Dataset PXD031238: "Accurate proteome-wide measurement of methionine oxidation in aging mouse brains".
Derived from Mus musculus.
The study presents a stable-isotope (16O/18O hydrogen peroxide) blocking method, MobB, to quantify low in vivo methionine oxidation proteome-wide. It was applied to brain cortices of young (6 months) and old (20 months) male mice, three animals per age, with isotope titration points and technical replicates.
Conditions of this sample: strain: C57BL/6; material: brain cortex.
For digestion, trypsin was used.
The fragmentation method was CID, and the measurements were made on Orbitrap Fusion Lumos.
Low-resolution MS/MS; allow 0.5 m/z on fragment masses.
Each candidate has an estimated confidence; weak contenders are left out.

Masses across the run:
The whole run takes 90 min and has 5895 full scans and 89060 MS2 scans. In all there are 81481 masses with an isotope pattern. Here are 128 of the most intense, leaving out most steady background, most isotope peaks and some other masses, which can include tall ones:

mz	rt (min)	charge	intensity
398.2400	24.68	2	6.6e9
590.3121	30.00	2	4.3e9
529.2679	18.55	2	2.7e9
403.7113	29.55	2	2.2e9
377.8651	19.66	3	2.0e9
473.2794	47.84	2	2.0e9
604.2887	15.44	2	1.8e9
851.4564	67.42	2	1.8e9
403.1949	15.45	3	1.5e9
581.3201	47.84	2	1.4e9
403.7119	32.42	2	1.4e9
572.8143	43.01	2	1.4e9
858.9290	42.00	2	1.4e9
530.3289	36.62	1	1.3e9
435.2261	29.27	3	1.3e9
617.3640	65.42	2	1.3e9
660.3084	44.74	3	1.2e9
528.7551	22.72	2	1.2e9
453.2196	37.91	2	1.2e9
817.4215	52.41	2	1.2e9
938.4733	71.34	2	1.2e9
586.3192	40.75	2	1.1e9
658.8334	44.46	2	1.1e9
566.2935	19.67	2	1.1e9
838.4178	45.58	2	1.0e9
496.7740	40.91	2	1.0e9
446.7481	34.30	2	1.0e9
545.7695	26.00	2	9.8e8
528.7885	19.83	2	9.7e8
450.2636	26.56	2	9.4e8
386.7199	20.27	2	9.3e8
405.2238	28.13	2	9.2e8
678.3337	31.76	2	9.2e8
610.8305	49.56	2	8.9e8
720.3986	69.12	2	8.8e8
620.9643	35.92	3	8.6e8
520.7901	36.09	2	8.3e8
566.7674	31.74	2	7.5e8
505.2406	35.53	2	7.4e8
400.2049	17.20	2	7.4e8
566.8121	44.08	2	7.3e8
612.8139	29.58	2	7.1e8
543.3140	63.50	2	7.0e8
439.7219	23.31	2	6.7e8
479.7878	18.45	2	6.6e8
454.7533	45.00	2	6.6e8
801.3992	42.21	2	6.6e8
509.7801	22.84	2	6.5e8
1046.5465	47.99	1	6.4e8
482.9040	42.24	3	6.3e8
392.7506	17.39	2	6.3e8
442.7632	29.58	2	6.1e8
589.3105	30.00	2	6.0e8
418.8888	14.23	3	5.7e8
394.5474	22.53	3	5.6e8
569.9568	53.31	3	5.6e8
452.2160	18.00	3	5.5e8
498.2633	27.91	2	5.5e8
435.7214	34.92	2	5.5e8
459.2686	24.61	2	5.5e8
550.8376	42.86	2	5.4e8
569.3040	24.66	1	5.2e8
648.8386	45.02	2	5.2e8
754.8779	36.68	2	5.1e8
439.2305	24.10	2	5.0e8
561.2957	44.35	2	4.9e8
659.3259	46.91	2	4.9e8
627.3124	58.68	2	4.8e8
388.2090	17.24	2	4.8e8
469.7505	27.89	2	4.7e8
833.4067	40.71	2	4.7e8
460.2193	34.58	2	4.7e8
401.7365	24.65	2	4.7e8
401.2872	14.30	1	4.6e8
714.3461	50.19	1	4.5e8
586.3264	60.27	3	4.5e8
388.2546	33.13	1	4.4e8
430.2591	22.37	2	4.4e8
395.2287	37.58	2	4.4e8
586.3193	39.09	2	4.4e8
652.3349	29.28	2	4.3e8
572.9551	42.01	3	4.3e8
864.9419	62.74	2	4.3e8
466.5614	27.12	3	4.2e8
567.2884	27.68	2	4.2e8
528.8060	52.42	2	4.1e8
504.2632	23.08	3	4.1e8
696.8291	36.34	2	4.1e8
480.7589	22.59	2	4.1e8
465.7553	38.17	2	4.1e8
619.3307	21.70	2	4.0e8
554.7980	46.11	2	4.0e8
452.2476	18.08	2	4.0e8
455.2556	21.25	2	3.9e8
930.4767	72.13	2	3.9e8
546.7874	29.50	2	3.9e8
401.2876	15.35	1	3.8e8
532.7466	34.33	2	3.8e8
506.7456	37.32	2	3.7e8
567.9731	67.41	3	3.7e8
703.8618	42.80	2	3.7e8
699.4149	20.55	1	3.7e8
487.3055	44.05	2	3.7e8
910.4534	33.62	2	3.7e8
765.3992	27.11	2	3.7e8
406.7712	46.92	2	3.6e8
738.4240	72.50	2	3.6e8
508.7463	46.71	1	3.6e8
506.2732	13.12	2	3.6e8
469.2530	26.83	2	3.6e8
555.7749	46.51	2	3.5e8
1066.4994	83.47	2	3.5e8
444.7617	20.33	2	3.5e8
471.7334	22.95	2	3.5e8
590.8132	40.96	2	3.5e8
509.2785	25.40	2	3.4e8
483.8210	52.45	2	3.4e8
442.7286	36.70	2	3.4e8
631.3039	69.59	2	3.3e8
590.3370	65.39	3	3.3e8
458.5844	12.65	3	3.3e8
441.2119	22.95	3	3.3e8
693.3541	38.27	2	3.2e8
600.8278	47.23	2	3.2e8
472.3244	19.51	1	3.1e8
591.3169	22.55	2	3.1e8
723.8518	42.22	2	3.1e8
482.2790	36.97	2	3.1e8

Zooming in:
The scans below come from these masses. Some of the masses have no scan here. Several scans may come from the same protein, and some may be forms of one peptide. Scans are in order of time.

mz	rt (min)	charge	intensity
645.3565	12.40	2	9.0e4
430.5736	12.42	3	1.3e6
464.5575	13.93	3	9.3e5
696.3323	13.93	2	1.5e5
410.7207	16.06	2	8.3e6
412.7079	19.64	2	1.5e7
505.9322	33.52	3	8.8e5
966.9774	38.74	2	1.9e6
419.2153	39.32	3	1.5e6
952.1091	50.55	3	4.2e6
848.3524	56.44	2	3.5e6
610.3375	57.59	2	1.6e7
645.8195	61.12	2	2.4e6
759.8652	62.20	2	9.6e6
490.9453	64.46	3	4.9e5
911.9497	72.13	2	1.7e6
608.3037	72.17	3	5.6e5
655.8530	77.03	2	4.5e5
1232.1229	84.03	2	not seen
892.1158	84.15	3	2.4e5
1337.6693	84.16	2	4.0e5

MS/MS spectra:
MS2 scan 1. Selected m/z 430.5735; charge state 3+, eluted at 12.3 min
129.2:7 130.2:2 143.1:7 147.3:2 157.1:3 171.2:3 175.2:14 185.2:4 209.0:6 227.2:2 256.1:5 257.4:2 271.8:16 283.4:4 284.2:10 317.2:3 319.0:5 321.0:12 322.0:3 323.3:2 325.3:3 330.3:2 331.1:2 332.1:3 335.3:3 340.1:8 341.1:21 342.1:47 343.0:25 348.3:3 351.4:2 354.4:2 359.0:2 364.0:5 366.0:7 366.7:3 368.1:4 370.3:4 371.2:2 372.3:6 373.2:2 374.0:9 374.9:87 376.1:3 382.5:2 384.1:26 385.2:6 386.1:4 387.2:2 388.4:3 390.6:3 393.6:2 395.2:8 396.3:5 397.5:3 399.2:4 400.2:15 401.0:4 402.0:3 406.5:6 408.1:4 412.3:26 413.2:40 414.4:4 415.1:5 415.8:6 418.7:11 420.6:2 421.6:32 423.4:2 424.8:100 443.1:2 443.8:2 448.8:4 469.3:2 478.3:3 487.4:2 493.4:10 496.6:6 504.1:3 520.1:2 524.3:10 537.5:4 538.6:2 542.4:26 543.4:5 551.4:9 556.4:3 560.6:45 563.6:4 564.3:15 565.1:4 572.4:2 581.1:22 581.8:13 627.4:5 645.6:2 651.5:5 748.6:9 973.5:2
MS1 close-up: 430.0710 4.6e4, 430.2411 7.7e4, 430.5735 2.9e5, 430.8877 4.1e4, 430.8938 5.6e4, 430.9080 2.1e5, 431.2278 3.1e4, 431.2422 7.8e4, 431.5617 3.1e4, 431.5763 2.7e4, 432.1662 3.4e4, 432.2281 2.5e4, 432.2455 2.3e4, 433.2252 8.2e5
Fragment ions: {"y3": 335.3, "y5": 493.4, "y6": 564.3, "y7": 651.5, "y8": 748.6, "y8^2": 374.9, "y11^2": 560.6, "b2": 171.2, "b5": 542.4, "b5^2": 271.8, "y11-H2O^2": 551.4, "b5-H2O": 524.3, "p-H2O^3": 424.8, "b5 M+1": 543.4}
Possible sequences:
#1 AVKKDPSASATSK [0.99]

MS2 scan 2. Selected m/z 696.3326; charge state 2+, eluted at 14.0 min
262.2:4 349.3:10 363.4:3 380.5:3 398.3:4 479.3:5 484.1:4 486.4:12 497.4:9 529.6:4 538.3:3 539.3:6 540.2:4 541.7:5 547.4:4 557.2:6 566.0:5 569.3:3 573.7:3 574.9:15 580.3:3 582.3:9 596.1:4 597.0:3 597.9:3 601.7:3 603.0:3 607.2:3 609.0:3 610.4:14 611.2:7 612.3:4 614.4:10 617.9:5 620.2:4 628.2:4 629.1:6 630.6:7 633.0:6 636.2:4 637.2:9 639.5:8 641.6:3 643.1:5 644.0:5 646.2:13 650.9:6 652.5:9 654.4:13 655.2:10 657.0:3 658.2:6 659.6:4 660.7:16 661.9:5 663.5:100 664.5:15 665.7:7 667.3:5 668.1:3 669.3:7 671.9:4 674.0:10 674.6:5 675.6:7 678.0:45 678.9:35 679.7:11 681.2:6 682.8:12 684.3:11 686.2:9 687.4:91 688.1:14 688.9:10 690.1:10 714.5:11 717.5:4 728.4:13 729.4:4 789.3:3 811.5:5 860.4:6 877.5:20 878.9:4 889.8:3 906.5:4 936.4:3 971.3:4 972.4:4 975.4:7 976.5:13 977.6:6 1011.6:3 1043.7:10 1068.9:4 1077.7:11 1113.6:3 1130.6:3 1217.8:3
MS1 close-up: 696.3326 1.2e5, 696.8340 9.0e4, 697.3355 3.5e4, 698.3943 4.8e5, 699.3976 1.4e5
Fragment ions: {"y2": 262.2, "y3": 349.3, "y4": 486.4, "y5": 614.4, "y6": 728.4, "b5-H2O": 398.3, "b6-H2O": 497.4, "y6 M+1": 729.4}
Possible sequences:
#1 ATAATVM[Oxidation]NQHSSR via the M+2 peak [0.85]

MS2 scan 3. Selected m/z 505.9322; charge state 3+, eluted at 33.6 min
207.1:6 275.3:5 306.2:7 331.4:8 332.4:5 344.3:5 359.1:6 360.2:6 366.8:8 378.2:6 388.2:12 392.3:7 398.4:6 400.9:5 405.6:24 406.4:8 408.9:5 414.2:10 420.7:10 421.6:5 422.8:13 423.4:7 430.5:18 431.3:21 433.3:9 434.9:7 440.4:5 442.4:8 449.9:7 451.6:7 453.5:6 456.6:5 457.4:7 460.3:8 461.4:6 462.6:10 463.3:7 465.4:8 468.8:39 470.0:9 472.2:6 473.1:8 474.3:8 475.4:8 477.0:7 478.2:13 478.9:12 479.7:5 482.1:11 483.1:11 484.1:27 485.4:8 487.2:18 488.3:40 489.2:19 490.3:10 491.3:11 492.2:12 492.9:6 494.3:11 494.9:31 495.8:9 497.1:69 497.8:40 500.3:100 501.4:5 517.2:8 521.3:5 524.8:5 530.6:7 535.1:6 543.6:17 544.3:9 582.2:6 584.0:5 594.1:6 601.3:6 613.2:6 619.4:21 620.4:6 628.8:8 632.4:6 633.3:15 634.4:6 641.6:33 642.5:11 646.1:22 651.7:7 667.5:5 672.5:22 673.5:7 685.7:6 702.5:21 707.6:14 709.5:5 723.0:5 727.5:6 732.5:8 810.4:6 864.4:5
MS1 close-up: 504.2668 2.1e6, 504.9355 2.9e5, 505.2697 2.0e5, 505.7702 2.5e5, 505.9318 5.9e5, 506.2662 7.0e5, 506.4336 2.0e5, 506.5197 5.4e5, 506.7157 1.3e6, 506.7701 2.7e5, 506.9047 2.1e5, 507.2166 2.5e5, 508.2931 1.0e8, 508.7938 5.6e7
Fragment ions: {"y3": 331.4, "y4": 430.5, "y6": 672.5, "y11^2": 641.6, "b7^2": 422.8, "b4 or b8^2": 487.2, "y5 or b9^2": 543.6, "p-H2O^3": 500.3, "y6 M+1": 673.5}
Possible sequences:
#1 AYDHQTQELVAIK [0.99]

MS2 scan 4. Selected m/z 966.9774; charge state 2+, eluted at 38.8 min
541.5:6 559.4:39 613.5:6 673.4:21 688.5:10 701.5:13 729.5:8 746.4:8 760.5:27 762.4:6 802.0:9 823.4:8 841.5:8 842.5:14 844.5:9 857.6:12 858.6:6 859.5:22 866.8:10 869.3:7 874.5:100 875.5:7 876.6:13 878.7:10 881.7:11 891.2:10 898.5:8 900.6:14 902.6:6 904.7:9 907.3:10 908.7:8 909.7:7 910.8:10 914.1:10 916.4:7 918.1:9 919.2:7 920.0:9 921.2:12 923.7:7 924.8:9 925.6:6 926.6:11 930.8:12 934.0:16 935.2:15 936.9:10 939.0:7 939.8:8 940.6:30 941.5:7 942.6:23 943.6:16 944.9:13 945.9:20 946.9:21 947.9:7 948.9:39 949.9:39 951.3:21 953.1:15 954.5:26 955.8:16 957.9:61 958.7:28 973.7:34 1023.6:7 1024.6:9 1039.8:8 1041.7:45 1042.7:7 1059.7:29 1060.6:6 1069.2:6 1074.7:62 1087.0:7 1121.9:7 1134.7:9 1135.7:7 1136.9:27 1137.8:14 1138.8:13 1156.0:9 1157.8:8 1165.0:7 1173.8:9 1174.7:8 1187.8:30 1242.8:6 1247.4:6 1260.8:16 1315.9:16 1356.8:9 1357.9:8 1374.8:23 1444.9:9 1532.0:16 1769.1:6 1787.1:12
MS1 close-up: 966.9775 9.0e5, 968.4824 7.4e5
Fragment ions: {"y5": 559.4, "y6": 673.4, "y7": 760.5, "y8": 874.5, "y9": 973.7, "y10": 1074.7, "y11": 1187.8, "y12": 1315.9, "y13": 1444.9, "y14": 1532.0, "y15^2": 823.4, "y16^2": 866.8, "y17^2": 923.7, "b7": 746.4, "b8": 859.5, "b10": 1059.7, "b11": 1173.8, "b12": 1260.8, "b13": 1374.8, "b17": 1787.1, "y5-H2O": 541.5, "b7-NH3": 729.5, "b8-H2O": 841.5, "b8-NH3": 842.5, "b9-H2O": 942.6, "b10-H2O": 1041.7, "b12-H2O": 1242.8, "b13-H2O": 1356.8, "b17-H2O": 1769.1, "y8-NH3 or y16-H2O^2": 857.6, "p-H2O^2": 957.9, "y8 M+1": 875.5, "b10 M+1": 1060.6, "b11 M+1": 1174.7, "b13-H2O M+1": 1357.9}
Possible sequences:
#1 SNSLSEQLTVNSNPDTVK [0.99]

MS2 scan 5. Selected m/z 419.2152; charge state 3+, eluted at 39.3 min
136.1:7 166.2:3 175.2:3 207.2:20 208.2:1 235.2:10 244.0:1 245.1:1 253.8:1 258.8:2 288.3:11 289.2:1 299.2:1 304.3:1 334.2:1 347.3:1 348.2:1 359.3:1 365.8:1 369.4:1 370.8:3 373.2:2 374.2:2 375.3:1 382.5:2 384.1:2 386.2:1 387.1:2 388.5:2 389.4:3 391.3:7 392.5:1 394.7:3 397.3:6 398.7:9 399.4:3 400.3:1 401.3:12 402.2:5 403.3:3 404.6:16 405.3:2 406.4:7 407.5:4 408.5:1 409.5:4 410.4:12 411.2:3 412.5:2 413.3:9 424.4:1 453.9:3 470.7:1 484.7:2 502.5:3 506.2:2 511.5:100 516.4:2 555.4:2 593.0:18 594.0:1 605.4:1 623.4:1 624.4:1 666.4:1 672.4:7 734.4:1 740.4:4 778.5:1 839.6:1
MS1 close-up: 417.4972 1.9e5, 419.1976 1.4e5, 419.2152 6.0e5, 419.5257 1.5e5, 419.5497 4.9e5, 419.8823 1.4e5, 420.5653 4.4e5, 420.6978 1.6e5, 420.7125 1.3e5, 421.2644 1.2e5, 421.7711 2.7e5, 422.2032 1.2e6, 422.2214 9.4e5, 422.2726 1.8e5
Fragment ions: {"y1": 175.2, "y2": 288.3, "y4": 516.4, "y4^2": 258.8, "y7^2": 453.9, "y8^2": 511.5, "y9^2": 593.0, "b2": 235.2, "b6": 740.4, "b6^2": 370.8, "y3-H2O": 399.4, "a2": 207.2, "p-H2O^3": 413.3, "immonium Y": 136.1, "y3-H2O M+1": 400.3}
Possible sequences:
#1 AYDKFDVEIR [0.99]

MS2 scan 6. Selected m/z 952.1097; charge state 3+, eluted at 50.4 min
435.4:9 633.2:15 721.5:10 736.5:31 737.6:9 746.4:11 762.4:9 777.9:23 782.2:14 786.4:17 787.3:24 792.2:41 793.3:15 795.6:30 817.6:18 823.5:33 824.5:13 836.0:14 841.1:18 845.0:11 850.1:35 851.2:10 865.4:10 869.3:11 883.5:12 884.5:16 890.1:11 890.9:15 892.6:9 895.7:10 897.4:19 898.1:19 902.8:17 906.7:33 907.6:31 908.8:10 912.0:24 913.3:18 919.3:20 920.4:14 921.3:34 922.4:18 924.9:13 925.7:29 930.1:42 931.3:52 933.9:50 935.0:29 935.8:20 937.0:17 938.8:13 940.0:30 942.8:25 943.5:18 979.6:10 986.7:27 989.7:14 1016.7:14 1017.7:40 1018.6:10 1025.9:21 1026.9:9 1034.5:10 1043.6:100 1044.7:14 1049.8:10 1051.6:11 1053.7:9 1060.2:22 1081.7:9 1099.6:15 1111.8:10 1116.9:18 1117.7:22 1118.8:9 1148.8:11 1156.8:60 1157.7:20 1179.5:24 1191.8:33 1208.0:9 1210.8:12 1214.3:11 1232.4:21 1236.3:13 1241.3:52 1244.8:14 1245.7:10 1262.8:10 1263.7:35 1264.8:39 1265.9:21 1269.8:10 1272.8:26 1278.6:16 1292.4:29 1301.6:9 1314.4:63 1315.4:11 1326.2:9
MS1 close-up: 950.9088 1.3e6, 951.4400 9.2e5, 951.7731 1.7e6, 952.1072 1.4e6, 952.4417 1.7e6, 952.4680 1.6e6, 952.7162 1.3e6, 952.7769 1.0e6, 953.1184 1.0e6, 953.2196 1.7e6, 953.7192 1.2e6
Fragment ions: {"y3": 435.4, "y6": 736.5, "y7": 823.5, "y8": 986.7, "y9": 1043.6, "y10": 1156.8, "y11": 1269.8, "y14^2": 792.2, "y17^2": 933.9, "y22^2": 1214.3, "y24^2": 1314.4, "b9": 989.7, "b12": 1272.8, "b16^2": 850.1, "b17^2": 906.7, "b19^2": 1016.7, "b20^2": 1060.2, "b23^2": 1210.8, "b24^2": 1292.4, "a12": 1244.8, "y6 M+1": 737.6, "y7 M+1": 824.5, "y9 M+1": 1044.7, "y10 M+1": 1157.7}
Possible sequences:
#1 VQAENDFGKGPEPDTIIGYSGEDYPR [0.99]

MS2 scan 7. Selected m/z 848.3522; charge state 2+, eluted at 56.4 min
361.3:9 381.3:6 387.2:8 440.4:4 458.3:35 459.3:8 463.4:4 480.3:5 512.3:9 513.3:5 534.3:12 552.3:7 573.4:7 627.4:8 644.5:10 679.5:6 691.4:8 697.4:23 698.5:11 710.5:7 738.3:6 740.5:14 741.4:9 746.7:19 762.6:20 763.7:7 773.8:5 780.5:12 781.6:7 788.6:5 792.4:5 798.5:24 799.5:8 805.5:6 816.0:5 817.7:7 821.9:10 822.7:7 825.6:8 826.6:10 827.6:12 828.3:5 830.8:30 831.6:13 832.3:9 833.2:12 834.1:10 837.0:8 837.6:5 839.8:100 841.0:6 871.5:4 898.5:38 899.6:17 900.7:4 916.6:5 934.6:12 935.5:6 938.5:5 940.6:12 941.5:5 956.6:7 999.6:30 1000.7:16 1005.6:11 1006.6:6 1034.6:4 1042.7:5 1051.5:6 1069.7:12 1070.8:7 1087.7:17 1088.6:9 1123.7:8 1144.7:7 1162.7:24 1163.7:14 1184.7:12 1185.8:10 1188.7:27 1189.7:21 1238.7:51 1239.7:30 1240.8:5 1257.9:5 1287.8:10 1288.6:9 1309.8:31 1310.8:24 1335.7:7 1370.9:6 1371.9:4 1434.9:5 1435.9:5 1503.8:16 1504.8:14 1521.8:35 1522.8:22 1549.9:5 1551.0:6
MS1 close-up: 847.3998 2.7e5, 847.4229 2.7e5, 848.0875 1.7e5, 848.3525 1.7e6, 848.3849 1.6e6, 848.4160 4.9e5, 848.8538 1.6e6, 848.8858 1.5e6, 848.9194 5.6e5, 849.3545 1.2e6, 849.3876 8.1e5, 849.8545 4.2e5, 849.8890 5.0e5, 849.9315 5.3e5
Fragment ions: {"y2": 361.3, "y3": 512.3, "y4": 627.4, "y5": 740.5, "y7": 898.5, "y8": 999.6, "y9": 1162.7, "y10": 1309.8, "b4": 387.2, "b5": 534.3, "b6": 697.4, "b7": 798.5, "b9": 956.6, "b10": 1069.7, "b11": 1184.7, "b12": 1335.7, "b13": 1521.8, "y9-H2O": 1144.7, "b6-H2O": 679.5, "b7-H2O": 780.5, "b8-H2O": 837.6, "b9-H2O": 938.5, "p-H2O^2": 839.8, "b6 M+1": 698.5, "b7-H2O M+1": 781.6, "b7 M+1": 799.5, "y7 M+1": 899.6, "y8 M+1": 1000.7, "b10 M+1": 1070.8, "y9 M+1": 1163.7, "b11 M+1": 1185.8, "y10 M+1": 1310.8, "b13 M+1": 1522.8}
Possible sequences:
#1 GTDIM[+15.9949]YTGTLDC[+47.9847]WR [0.40]

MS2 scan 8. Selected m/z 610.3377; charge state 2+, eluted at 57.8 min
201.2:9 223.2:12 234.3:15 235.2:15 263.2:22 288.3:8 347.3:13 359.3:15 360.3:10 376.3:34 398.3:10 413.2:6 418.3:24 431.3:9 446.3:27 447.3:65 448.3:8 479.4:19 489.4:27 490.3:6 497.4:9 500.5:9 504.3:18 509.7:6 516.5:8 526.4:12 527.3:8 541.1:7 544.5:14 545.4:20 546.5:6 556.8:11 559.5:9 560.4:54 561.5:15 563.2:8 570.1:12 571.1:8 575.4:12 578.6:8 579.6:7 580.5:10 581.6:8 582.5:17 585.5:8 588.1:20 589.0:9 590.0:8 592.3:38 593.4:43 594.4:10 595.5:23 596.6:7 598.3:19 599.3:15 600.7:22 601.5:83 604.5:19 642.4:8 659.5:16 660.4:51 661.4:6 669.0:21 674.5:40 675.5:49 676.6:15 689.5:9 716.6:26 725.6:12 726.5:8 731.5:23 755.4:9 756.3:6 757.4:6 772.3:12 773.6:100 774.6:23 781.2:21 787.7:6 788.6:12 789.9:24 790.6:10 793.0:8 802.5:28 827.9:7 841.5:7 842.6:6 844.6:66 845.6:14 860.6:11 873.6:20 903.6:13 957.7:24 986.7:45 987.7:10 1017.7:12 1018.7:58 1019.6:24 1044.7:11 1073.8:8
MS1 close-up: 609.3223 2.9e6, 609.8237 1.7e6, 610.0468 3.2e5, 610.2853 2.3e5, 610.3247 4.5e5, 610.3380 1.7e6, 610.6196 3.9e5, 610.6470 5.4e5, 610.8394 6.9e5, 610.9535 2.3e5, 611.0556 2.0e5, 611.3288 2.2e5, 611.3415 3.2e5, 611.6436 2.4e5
Fragment ions: {"y2": 234.3, "y3": 347.3, "y4": 418.3, "y5": 489.4, "y6": 560.4, "y7": 659.5, "y8": 716.6, "y9": 773.6, "y10": 844.6, "y11": 957.7, "y11^2": 479.4, "b2": 263.2, "b3": 376.3, "b4": 447.3, "b5": 504.3, "b7": 660.4, "b8": 731.5, "b9": 802.5, "b10": 873.6, "b11": 986.7, "b12": 1073.8, "p-H2O^2": 601.5, "b4 M+1": 448.3, "y5 M+1": 490.3, "b7 M+1": 661.4, "y9 M+1": 774.6, "y10 M+1": 845.6, "b11 M+1": 987.7}
Possible sequences:
#1 DFLAGGVAAAISK [0.99]

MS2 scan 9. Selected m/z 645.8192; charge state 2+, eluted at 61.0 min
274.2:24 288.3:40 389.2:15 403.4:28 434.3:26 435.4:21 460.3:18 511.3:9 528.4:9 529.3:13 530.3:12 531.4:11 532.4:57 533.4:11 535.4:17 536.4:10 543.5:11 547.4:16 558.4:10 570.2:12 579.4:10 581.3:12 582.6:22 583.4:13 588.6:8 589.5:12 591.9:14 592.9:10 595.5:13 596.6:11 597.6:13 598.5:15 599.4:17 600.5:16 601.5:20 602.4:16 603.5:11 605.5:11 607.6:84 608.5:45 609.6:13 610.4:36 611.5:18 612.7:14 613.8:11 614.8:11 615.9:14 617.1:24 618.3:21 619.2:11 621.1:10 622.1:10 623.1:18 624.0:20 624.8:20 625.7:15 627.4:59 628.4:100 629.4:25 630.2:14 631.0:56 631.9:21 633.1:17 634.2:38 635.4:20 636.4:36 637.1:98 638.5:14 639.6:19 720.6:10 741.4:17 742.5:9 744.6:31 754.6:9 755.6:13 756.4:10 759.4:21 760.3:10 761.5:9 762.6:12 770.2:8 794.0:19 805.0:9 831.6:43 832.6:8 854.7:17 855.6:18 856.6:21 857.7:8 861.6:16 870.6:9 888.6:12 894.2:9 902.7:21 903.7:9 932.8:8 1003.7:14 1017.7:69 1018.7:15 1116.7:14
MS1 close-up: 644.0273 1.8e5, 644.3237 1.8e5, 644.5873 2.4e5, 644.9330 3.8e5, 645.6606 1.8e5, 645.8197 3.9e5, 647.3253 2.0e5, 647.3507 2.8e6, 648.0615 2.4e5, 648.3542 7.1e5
Fragment ions: {"y2": 288.3, "y3": 403.4, "y4": 532.4, "y6": 744.6, "y7": 831.6, "y8": 902.7, "y9": 1017.7, "b2": 274.2, "b3": 389.2, "b4": 460.3, "b5": 547.4, "b7": 759.4, "b8": 888.6, "b10": 1116.7, "b5-H2O": 529.3, "b7-H2O": 741.4, "b6-H2O or y5-NH3": 628.4, "p-H2O^2": 637.1, "y4 M+1": 533.4, "b7-H2O M+1": 742.5, "b7 M+1": 760.3, "y7 M+1": 832.6, "y8 M+1": 903.7, "y9 M+1": 1018.7}
Possible sequences:
#1 SWDASVLEDIR [0.99]

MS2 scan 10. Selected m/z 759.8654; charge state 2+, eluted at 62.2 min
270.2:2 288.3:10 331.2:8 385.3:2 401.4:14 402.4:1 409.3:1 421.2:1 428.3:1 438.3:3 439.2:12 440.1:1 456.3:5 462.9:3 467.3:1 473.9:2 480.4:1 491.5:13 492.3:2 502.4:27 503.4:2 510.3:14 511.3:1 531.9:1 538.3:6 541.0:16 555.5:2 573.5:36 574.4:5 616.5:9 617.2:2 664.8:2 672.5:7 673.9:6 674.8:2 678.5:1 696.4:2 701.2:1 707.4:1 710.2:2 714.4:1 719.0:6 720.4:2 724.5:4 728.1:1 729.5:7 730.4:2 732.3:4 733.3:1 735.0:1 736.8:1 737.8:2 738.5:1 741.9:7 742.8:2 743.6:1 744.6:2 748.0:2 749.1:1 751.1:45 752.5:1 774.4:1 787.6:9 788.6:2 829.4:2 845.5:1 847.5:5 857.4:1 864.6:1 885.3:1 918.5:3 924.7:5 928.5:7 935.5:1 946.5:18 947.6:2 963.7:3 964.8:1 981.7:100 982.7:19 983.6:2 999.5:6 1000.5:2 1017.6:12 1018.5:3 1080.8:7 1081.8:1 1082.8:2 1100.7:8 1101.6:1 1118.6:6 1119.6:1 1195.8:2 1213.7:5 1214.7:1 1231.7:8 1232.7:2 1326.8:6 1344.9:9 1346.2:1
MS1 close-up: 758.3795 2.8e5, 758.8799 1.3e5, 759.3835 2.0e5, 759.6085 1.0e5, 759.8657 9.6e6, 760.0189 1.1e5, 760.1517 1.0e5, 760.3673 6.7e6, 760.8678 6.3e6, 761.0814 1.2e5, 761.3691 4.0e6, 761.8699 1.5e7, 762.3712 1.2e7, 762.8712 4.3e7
Fragment ions: {"y3": 401.4, "y4": 502.4, "y5": 573.5, "y6": 672.5, "y7": 787.6, "y8": 924.7, "y8^2": 462.9, "y9": 981.7, "y9^2": 491.5, "y10": 1080.8, "y10^2": 541.0, "y11": 1231.7, "y12^2": 673.9, "y13^2": 724.5, "b4": 439.2, "b5": 538.3, "b7": 732.3, "b8": 847.5, "b9": 946.5, "b10": 1017.6, "b11": 1118.6, "b13": 1344.9, "y9-H2O": 963.7, "b3-H2O": 270.2, "b9-H2O": 928.5, "b10-H2O": 999.5, "b11-H2O": 1100.7, "b13-H2O": 1326.8, "a5": 510.3, "a9": 918.5, "y2 or b3": 288.3, "y11^2 or b12^2": 616.5, "p-H2O^2": 751.1, "y3 M+1": 402.4, "b4 M+1": 440.1, "y4 M+1": 503.4, "y5 M+1": 574.4, "b7 M+1": 733.3, "y7 M+1": 788.6, "b9 M+1": 947.6, "y9-H2O M+1": 964.8, "y9 M+1": 982.7, "b10-H2O M+1": 1000.5, "b10 M+1": 1018.5, "y10 M+1": 1081.8, "b11-H2O M+1": 1101.6, "b11 M+1": 1119.6, "y11 M+1": 1232.7}
Possible sequences:
#1 ATDC[+47.9847]VGHDVATLLR [0.40]

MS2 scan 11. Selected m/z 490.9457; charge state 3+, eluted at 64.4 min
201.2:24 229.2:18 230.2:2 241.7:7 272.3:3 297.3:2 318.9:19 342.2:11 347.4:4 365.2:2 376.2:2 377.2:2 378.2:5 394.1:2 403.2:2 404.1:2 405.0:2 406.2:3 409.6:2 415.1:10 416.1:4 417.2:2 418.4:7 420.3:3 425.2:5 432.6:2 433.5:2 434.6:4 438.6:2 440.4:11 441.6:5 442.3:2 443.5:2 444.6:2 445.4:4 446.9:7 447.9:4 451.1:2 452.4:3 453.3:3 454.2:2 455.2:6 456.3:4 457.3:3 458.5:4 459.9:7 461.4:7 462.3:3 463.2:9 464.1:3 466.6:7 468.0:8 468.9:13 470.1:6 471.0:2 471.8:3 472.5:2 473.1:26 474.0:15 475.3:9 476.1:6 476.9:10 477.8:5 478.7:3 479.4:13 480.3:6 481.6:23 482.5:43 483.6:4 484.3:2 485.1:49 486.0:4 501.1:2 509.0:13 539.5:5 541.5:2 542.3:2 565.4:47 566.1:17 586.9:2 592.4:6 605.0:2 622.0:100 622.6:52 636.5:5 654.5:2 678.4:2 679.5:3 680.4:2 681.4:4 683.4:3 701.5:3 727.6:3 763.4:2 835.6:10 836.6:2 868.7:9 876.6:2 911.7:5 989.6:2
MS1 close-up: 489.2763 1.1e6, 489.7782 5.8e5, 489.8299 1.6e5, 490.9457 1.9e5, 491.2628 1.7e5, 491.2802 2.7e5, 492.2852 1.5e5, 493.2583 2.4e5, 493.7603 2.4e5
Fragment ions: {"y2": 272.3, "y4": 482.5, "y5": 539.5, "y6": 636.5, "y6^2": 318.9, "y8^2": 440.4, "y9^2": 509.0, "y10^2": 565.4, "y11^2": 622.0, "y11^3": 415.1, "b2": 229.2, "b3": 342.2, "b5": 592.4, "b7": 835.6, "b9": 989.6, "a2": 201.2, "p-H2O^3": 485.1, "y4 M+1": 483.6, "b7 M+1": 836.6}
Possible sequences:
#1 DLLLHWGPGPLPR [0.99]

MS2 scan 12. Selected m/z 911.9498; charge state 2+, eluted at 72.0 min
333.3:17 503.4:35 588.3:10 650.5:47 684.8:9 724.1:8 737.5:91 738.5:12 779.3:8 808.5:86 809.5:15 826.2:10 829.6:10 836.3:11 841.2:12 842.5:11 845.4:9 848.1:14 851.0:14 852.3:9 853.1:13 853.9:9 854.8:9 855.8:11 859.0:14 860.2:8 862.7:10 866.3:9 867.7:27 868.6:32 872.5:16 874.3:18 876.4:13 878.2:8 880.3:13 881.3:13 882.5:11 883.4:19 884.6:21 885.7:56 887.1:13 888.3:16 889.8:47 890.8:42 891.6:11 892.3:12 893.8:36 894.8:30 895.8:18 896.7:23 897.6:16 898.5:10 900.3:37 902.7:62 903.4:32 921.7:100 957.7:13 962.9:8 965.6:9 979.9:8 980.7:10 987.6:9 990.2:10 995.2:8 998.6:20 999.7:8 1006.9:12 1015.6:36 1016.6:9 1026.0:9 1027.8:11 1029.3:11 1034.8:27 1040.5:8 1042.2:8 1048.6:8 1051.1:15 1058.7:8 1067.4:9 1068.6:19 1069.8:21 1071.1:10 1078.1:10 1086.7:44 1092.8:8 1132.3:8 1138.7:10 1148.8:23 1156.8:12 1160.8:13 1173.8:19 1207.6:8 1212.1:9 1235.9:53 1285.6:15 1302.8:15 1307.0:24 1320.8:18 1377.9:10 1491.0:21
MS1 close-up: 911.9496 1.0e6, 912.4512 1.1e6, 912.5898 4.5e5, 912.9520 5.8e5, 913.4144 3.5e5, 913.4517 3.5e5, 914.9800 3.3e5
Fragment ions: {"y3": 333.3, "y5": 503.4, "y6": 650.5, "y7": 737.5, "y8": 808.5, "y9": 921.7, "y10": 1034.8, "y11": 1148.8, "y12": 1235.9, "y13": 1307.0, "y16^2": 826.2, "b6": 588.3, "b10": 1015.6, "b11": 1086.7, "b12": 1173.8, "b13": 1320.8, "b14": 1377.9, "b15": 1491.0, "b9-H2O": 884.6, "b10-NH3": 998.6, "b11-H2O": 1068.6, "b13-H2O": 1302.8, "a11": 1058.7, "p-H2O^2": 903.4, "y7 M+1": 738.5, "y8 M+1": 809.5, "b10-NH3 M+1": 999.7, "b10 M+1": 1016.6}
Possible sequences:
#1 GDTDQASNILASFGLSAR [0.99]

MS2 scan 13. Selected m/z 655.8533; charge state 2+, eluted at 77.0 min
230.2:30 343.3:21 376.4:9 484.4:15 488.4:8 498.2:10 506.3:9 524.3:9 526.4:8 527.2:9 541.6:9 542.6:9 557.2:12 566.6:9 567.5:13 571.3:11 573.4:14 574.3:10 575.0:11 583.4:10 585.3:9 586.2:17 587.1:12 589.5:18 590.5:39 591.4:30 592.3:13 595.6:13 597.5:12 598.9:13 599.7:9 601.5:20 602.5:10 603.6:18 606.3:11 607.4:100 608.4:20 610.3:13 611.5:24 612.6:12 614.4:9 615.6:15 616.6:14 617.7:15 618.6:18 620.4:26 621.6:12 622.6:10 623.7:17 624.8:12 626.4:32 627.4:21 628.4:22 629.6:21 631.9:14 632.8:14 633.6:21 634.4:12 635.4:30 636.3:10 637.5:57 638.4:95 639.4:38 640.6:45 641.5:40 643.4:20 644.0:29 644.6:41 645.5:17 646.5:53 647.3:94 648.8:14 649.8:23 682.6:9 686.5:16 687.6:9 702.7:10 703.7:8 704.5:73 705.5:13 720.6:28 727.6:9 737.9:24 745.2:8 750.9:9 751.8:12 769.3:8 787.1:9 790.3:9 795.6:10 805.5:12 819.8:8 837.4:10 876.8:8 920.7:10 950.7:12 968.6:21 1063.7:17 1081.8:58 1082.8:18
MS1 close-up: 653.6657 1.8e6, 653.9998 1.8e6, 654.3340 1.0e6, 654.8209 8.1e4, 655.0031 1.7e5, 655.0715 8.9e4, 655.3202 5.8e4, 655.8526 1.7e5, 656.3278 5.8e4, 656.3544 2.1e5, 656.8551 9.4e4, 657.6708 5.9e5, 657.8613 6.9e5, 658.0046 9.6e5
Fragment ions: {"y2": 230.2, "y3": 343.3, "y4": 506.3, "y5": 607.4, "y6": 720.6, "y8": 920.7, "b7": 704.5, "b8": 805.5, "b9": 968.6, "b10": 1081.8, "b6-H2O": 573.4, "b7-H2O": 686.5, "b10-H2O": 1063.7, "p-H2O^2": 647.3, "y5 M+1": 608.4, "b7-H2O M+1": 687.6, "b7 M+1": 705.5, "b10 M+1": 1082.8}
Possible sequences:
#1 GYVASLLTYIPN [0.99]

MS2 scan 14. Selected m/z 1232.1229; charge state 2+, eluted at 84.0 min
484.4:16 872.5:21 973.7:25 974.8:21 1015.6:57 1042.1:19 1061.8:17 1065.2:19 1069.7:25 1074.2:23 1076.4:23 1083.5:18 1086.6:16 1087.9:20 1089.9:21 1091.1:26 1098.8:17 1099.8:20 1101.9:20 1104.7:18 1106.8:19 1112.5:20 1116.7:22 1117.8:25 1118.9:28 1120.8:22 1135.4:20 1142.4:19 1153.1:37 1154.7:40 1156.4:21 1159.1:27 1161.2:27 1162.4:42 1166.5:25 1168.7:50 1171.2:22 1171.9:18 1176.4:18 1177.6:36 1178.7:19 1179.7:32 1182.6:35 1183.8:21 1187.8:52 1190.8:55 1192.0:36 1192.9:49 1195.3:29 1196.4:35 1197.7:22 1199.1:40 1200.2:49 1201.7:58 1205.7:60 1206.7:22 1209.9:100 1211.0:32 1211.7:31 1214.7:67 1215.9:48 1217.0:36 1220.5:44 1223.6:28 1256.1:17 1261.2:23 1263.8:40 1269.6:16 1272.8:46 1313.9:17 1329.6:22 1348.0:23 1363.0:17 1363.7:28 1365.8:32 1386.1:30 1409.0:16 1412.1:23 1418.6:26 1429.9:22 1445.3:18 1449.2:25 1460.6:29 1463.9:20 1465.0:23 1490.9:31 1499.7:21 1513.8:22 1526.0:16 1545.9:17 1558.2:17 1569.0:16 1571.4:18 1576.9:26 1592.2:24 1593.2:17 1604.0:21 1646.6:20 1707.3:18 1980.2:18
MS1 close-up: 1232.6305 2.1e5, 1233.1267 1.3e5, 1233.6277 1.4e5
Fragment ions: {"y9": 1015.6, "y10": 1116.7, "y11": 1263.8, "y13": 1463.9, "y14": 1576.9, "b15": 1545.9, "b11-H2O": 1069.7}
Possible sequences:
#1 VDQGFLGAVISLFTPTTDPEAER [0.90]

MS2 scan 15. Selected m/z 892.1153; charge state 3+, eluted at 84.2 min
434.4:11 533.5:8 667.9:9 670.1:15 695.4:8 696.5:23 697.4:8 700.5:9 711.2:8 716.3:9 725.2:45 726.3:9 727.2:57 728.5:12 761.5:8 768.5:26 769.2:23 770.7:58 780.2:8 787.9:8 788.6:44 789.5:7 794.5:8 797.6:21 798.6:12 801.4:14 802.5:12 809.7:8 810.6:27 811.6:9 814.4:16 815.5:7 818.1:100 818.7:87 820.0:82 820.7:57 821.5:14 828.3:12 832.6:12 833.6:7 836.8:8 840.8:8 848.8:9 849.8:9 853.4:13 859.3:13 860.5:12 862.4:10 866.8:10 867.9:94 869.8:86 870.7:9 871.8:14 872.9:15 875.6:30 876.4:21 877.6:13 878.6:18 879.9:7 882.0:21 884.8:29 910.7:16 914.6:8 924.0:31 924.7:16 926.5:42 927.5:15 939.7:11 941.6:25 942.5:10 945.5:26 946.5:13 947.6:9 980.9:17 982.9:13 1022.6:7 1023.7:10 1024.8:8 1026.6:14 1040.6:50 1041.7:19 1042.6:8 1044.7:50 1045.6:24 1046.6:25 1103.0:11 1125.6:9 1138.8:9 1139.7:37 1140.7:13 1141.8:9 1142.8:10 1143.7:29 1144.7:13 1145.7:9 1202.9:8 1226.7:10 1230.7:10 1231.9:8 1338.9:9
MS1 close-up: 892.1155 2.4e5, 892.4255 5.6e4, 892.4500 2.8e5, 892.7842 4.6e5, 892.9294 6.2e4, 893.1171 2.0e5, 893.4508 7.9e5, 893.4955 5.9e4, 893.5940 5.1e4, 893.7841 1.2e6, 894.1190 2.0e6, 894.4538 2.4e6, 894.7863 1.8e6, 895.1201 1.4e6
Fragment ions: {"y3": 434.4, "y4": 533.5, "y5": 696.5, "y6": 797.6, "y7": 910.7, "y8": 1023.7, "y9": 1138.8, "y12^2": 725.2, "y13^2": 768.5, "y14^2": 818.1, "y15^2": 867.9, "y16^2": 924.0, "y17^2": 980.9, "b7": 828.3, "b8": 941.6, "b9": 1040.6, "b10": 1139.7, "b11": 1226.7, "b17^2": 939.7, "y6 M+1": 798.6, "b8 M+1": 942.5, "y8 M+1": 1024.8, "b9 M+1": 1041.7, "b10 M+1": 1140.7}
Possible sequences:
#1 YSPDC[+47.9847]TIIVVSNPVDILTYVTWK [0.35]

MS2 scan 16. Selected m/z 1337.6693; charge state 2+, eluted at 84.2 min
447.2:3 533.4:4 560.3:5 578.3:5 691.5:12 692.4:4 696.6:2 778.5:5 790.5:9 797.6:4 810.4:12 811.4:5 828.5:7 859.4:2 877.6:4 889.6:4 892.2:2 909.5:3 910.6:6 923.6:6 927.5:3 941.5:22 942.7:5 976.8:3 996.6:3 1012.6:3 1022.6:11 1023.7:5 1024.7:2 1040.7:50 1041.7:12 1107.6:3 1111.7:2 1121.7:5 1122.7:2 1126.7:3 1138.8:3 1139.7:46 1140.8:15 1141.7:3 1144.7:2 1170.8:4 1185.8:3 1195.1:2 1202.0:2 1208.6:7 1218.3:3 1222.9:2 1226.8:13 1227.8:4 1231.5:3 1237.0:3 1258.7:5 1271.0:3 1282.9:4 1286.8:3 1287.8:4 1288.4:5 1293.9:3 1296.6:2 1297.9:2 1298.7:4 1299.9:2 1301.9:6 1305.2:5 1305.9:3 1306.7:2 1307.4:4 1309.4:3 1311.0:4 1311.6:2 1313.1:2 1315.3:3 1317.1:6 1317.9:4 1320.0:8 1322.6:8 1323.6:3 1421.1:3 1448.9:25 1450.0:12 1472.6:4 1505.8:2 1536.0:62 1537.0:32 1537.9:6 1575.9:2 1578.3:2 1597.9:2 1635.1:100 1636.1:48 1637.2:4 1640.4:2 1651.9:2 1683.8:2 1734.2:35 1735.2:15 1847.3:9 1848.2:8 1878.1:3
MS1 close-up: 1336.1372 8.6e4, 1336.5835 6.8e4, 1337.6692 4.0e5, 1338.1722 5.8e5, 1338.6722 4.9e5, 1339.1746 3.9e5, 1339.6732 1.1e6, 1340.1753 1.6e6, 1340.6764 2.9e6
Fragment ions: {"y5": 696.6, "y6": 797.6, "y9": 1138.8, "y12": 1448.9, "y13": 1536.0, "y14": 1635.1, "y15": 1734.2, "y16": 1847.3, "b7": 828.5, "b8": 941.5, "b9": 1040.7, "b10": 1139.7, "b11": 1226.8, "b15": 1651.9, "b17": 1878.1, "b7-H2O": 810.4, "b8-H2O": 923.6, "b9-H2O": 1022.6, "a9": 1012.6, "a10": 1111.7, "b7-H2O M+1": 811.4, "b8 M+1": 942.7, "b9 M+1": 1041.7, "b10 M+1": 1140.8, "b11 M+1": 1227.8, "y12 M+1": 1450.0, "y14 M+1": 1636.1, "y15 M+1": 1735.2, "y16 M+1": 1848.2}
Possible sequences:
#1 YSPDC[+47.9847]TIIVVSNPVDILTYVTWK [0.35]

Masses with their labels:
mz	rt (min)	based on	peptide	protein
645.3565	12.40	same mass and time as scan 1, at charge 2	AVKKDPSASATSK	Matr3
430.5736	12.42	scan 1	AVKKDPSASATSK	Matr3
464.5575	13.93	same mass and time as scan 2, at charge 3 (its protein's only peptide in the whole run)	ATAATVM[Oxidation]NQHSSR via the M+2 peak	Kifc2 (rests on one peptide)
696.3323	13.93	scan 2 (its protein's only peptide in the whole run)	ATAATVM[Oxidation]NQHSSR via the M+2 peak	Kifc2 (rests on one peptide)
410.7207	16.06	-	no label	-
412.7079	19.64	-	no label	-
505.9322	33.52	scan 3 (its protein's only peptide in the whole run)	AYDHQTQELVAIK	Dyrk1b (rests on one peptide)
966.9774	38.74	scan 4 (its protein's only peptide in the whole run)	SNSLSEQLTVNSNPDTVK	Fkbp15 (rests on one peptide)
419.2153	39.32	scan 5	AYDKFDVEIR	Vps13c
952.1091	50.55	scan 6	VQAENDFGKGPEPDTIIGYSGEDYPR	a variant or close relative of Nfasc
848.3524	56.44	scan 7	GTDIM[+15.9949]YTGTLDC[+47.9847]WR (only a guess)	Slc25a5, if the peptide is right
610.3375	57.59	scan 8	DFLAGGVAAAISK	Slc25a5
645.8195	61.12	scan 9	SWDASVLEDIR	Ubxn6
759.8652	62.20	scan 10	ATDC[+47.9847]VGHDVATLLR (only a guess)	Hk1, if the peptide is right
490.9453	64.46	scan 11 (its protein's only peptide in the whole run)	DLLLHWGPGPLPR	Kifc2 (rests on one peptide)
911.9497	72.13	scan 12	GDTDQASNILASFGLSAR	Matr3
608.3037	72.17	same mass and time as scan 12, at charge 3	GDTDQASNILASFGLSAR	Matr3
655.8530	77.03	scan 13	GYVASLLTYIPN	Slc25a44
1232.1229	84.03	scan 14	VDQGFLGAVISLFTPTTDPEAER	Vps13c
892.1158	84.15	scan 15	YSPDC[+47.9847]TIIVVSNPVDILTYVTWK (only a guess)	Ldhb, if the peptide is right
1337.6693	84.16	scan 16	YSPDC[+47.9847]TIIVVSNPVDILTYVTWK (only a guess)	Ldhb, if the peptide is right

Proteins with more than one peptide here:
- Scans 1 and 12: 2 peptides of Matrin-3 (Matr3, Q8K310). These scans cover residues 103-120 and 698-710 of its 846 residues.
- Scans 2 and 11: 2 peptides of Kinesin-like protein KIFC2 (Kifc2, O08672). These scans cover residues 255-267 and 589-601 of its 792 residues.
- Scans 5 and 14: 2 peptides of Intermembrane lipid transfer protein VPS13C (Vps13c, Q8BX70). These scans cover residues 744-753 and 3267-3289 of its 3748 residues.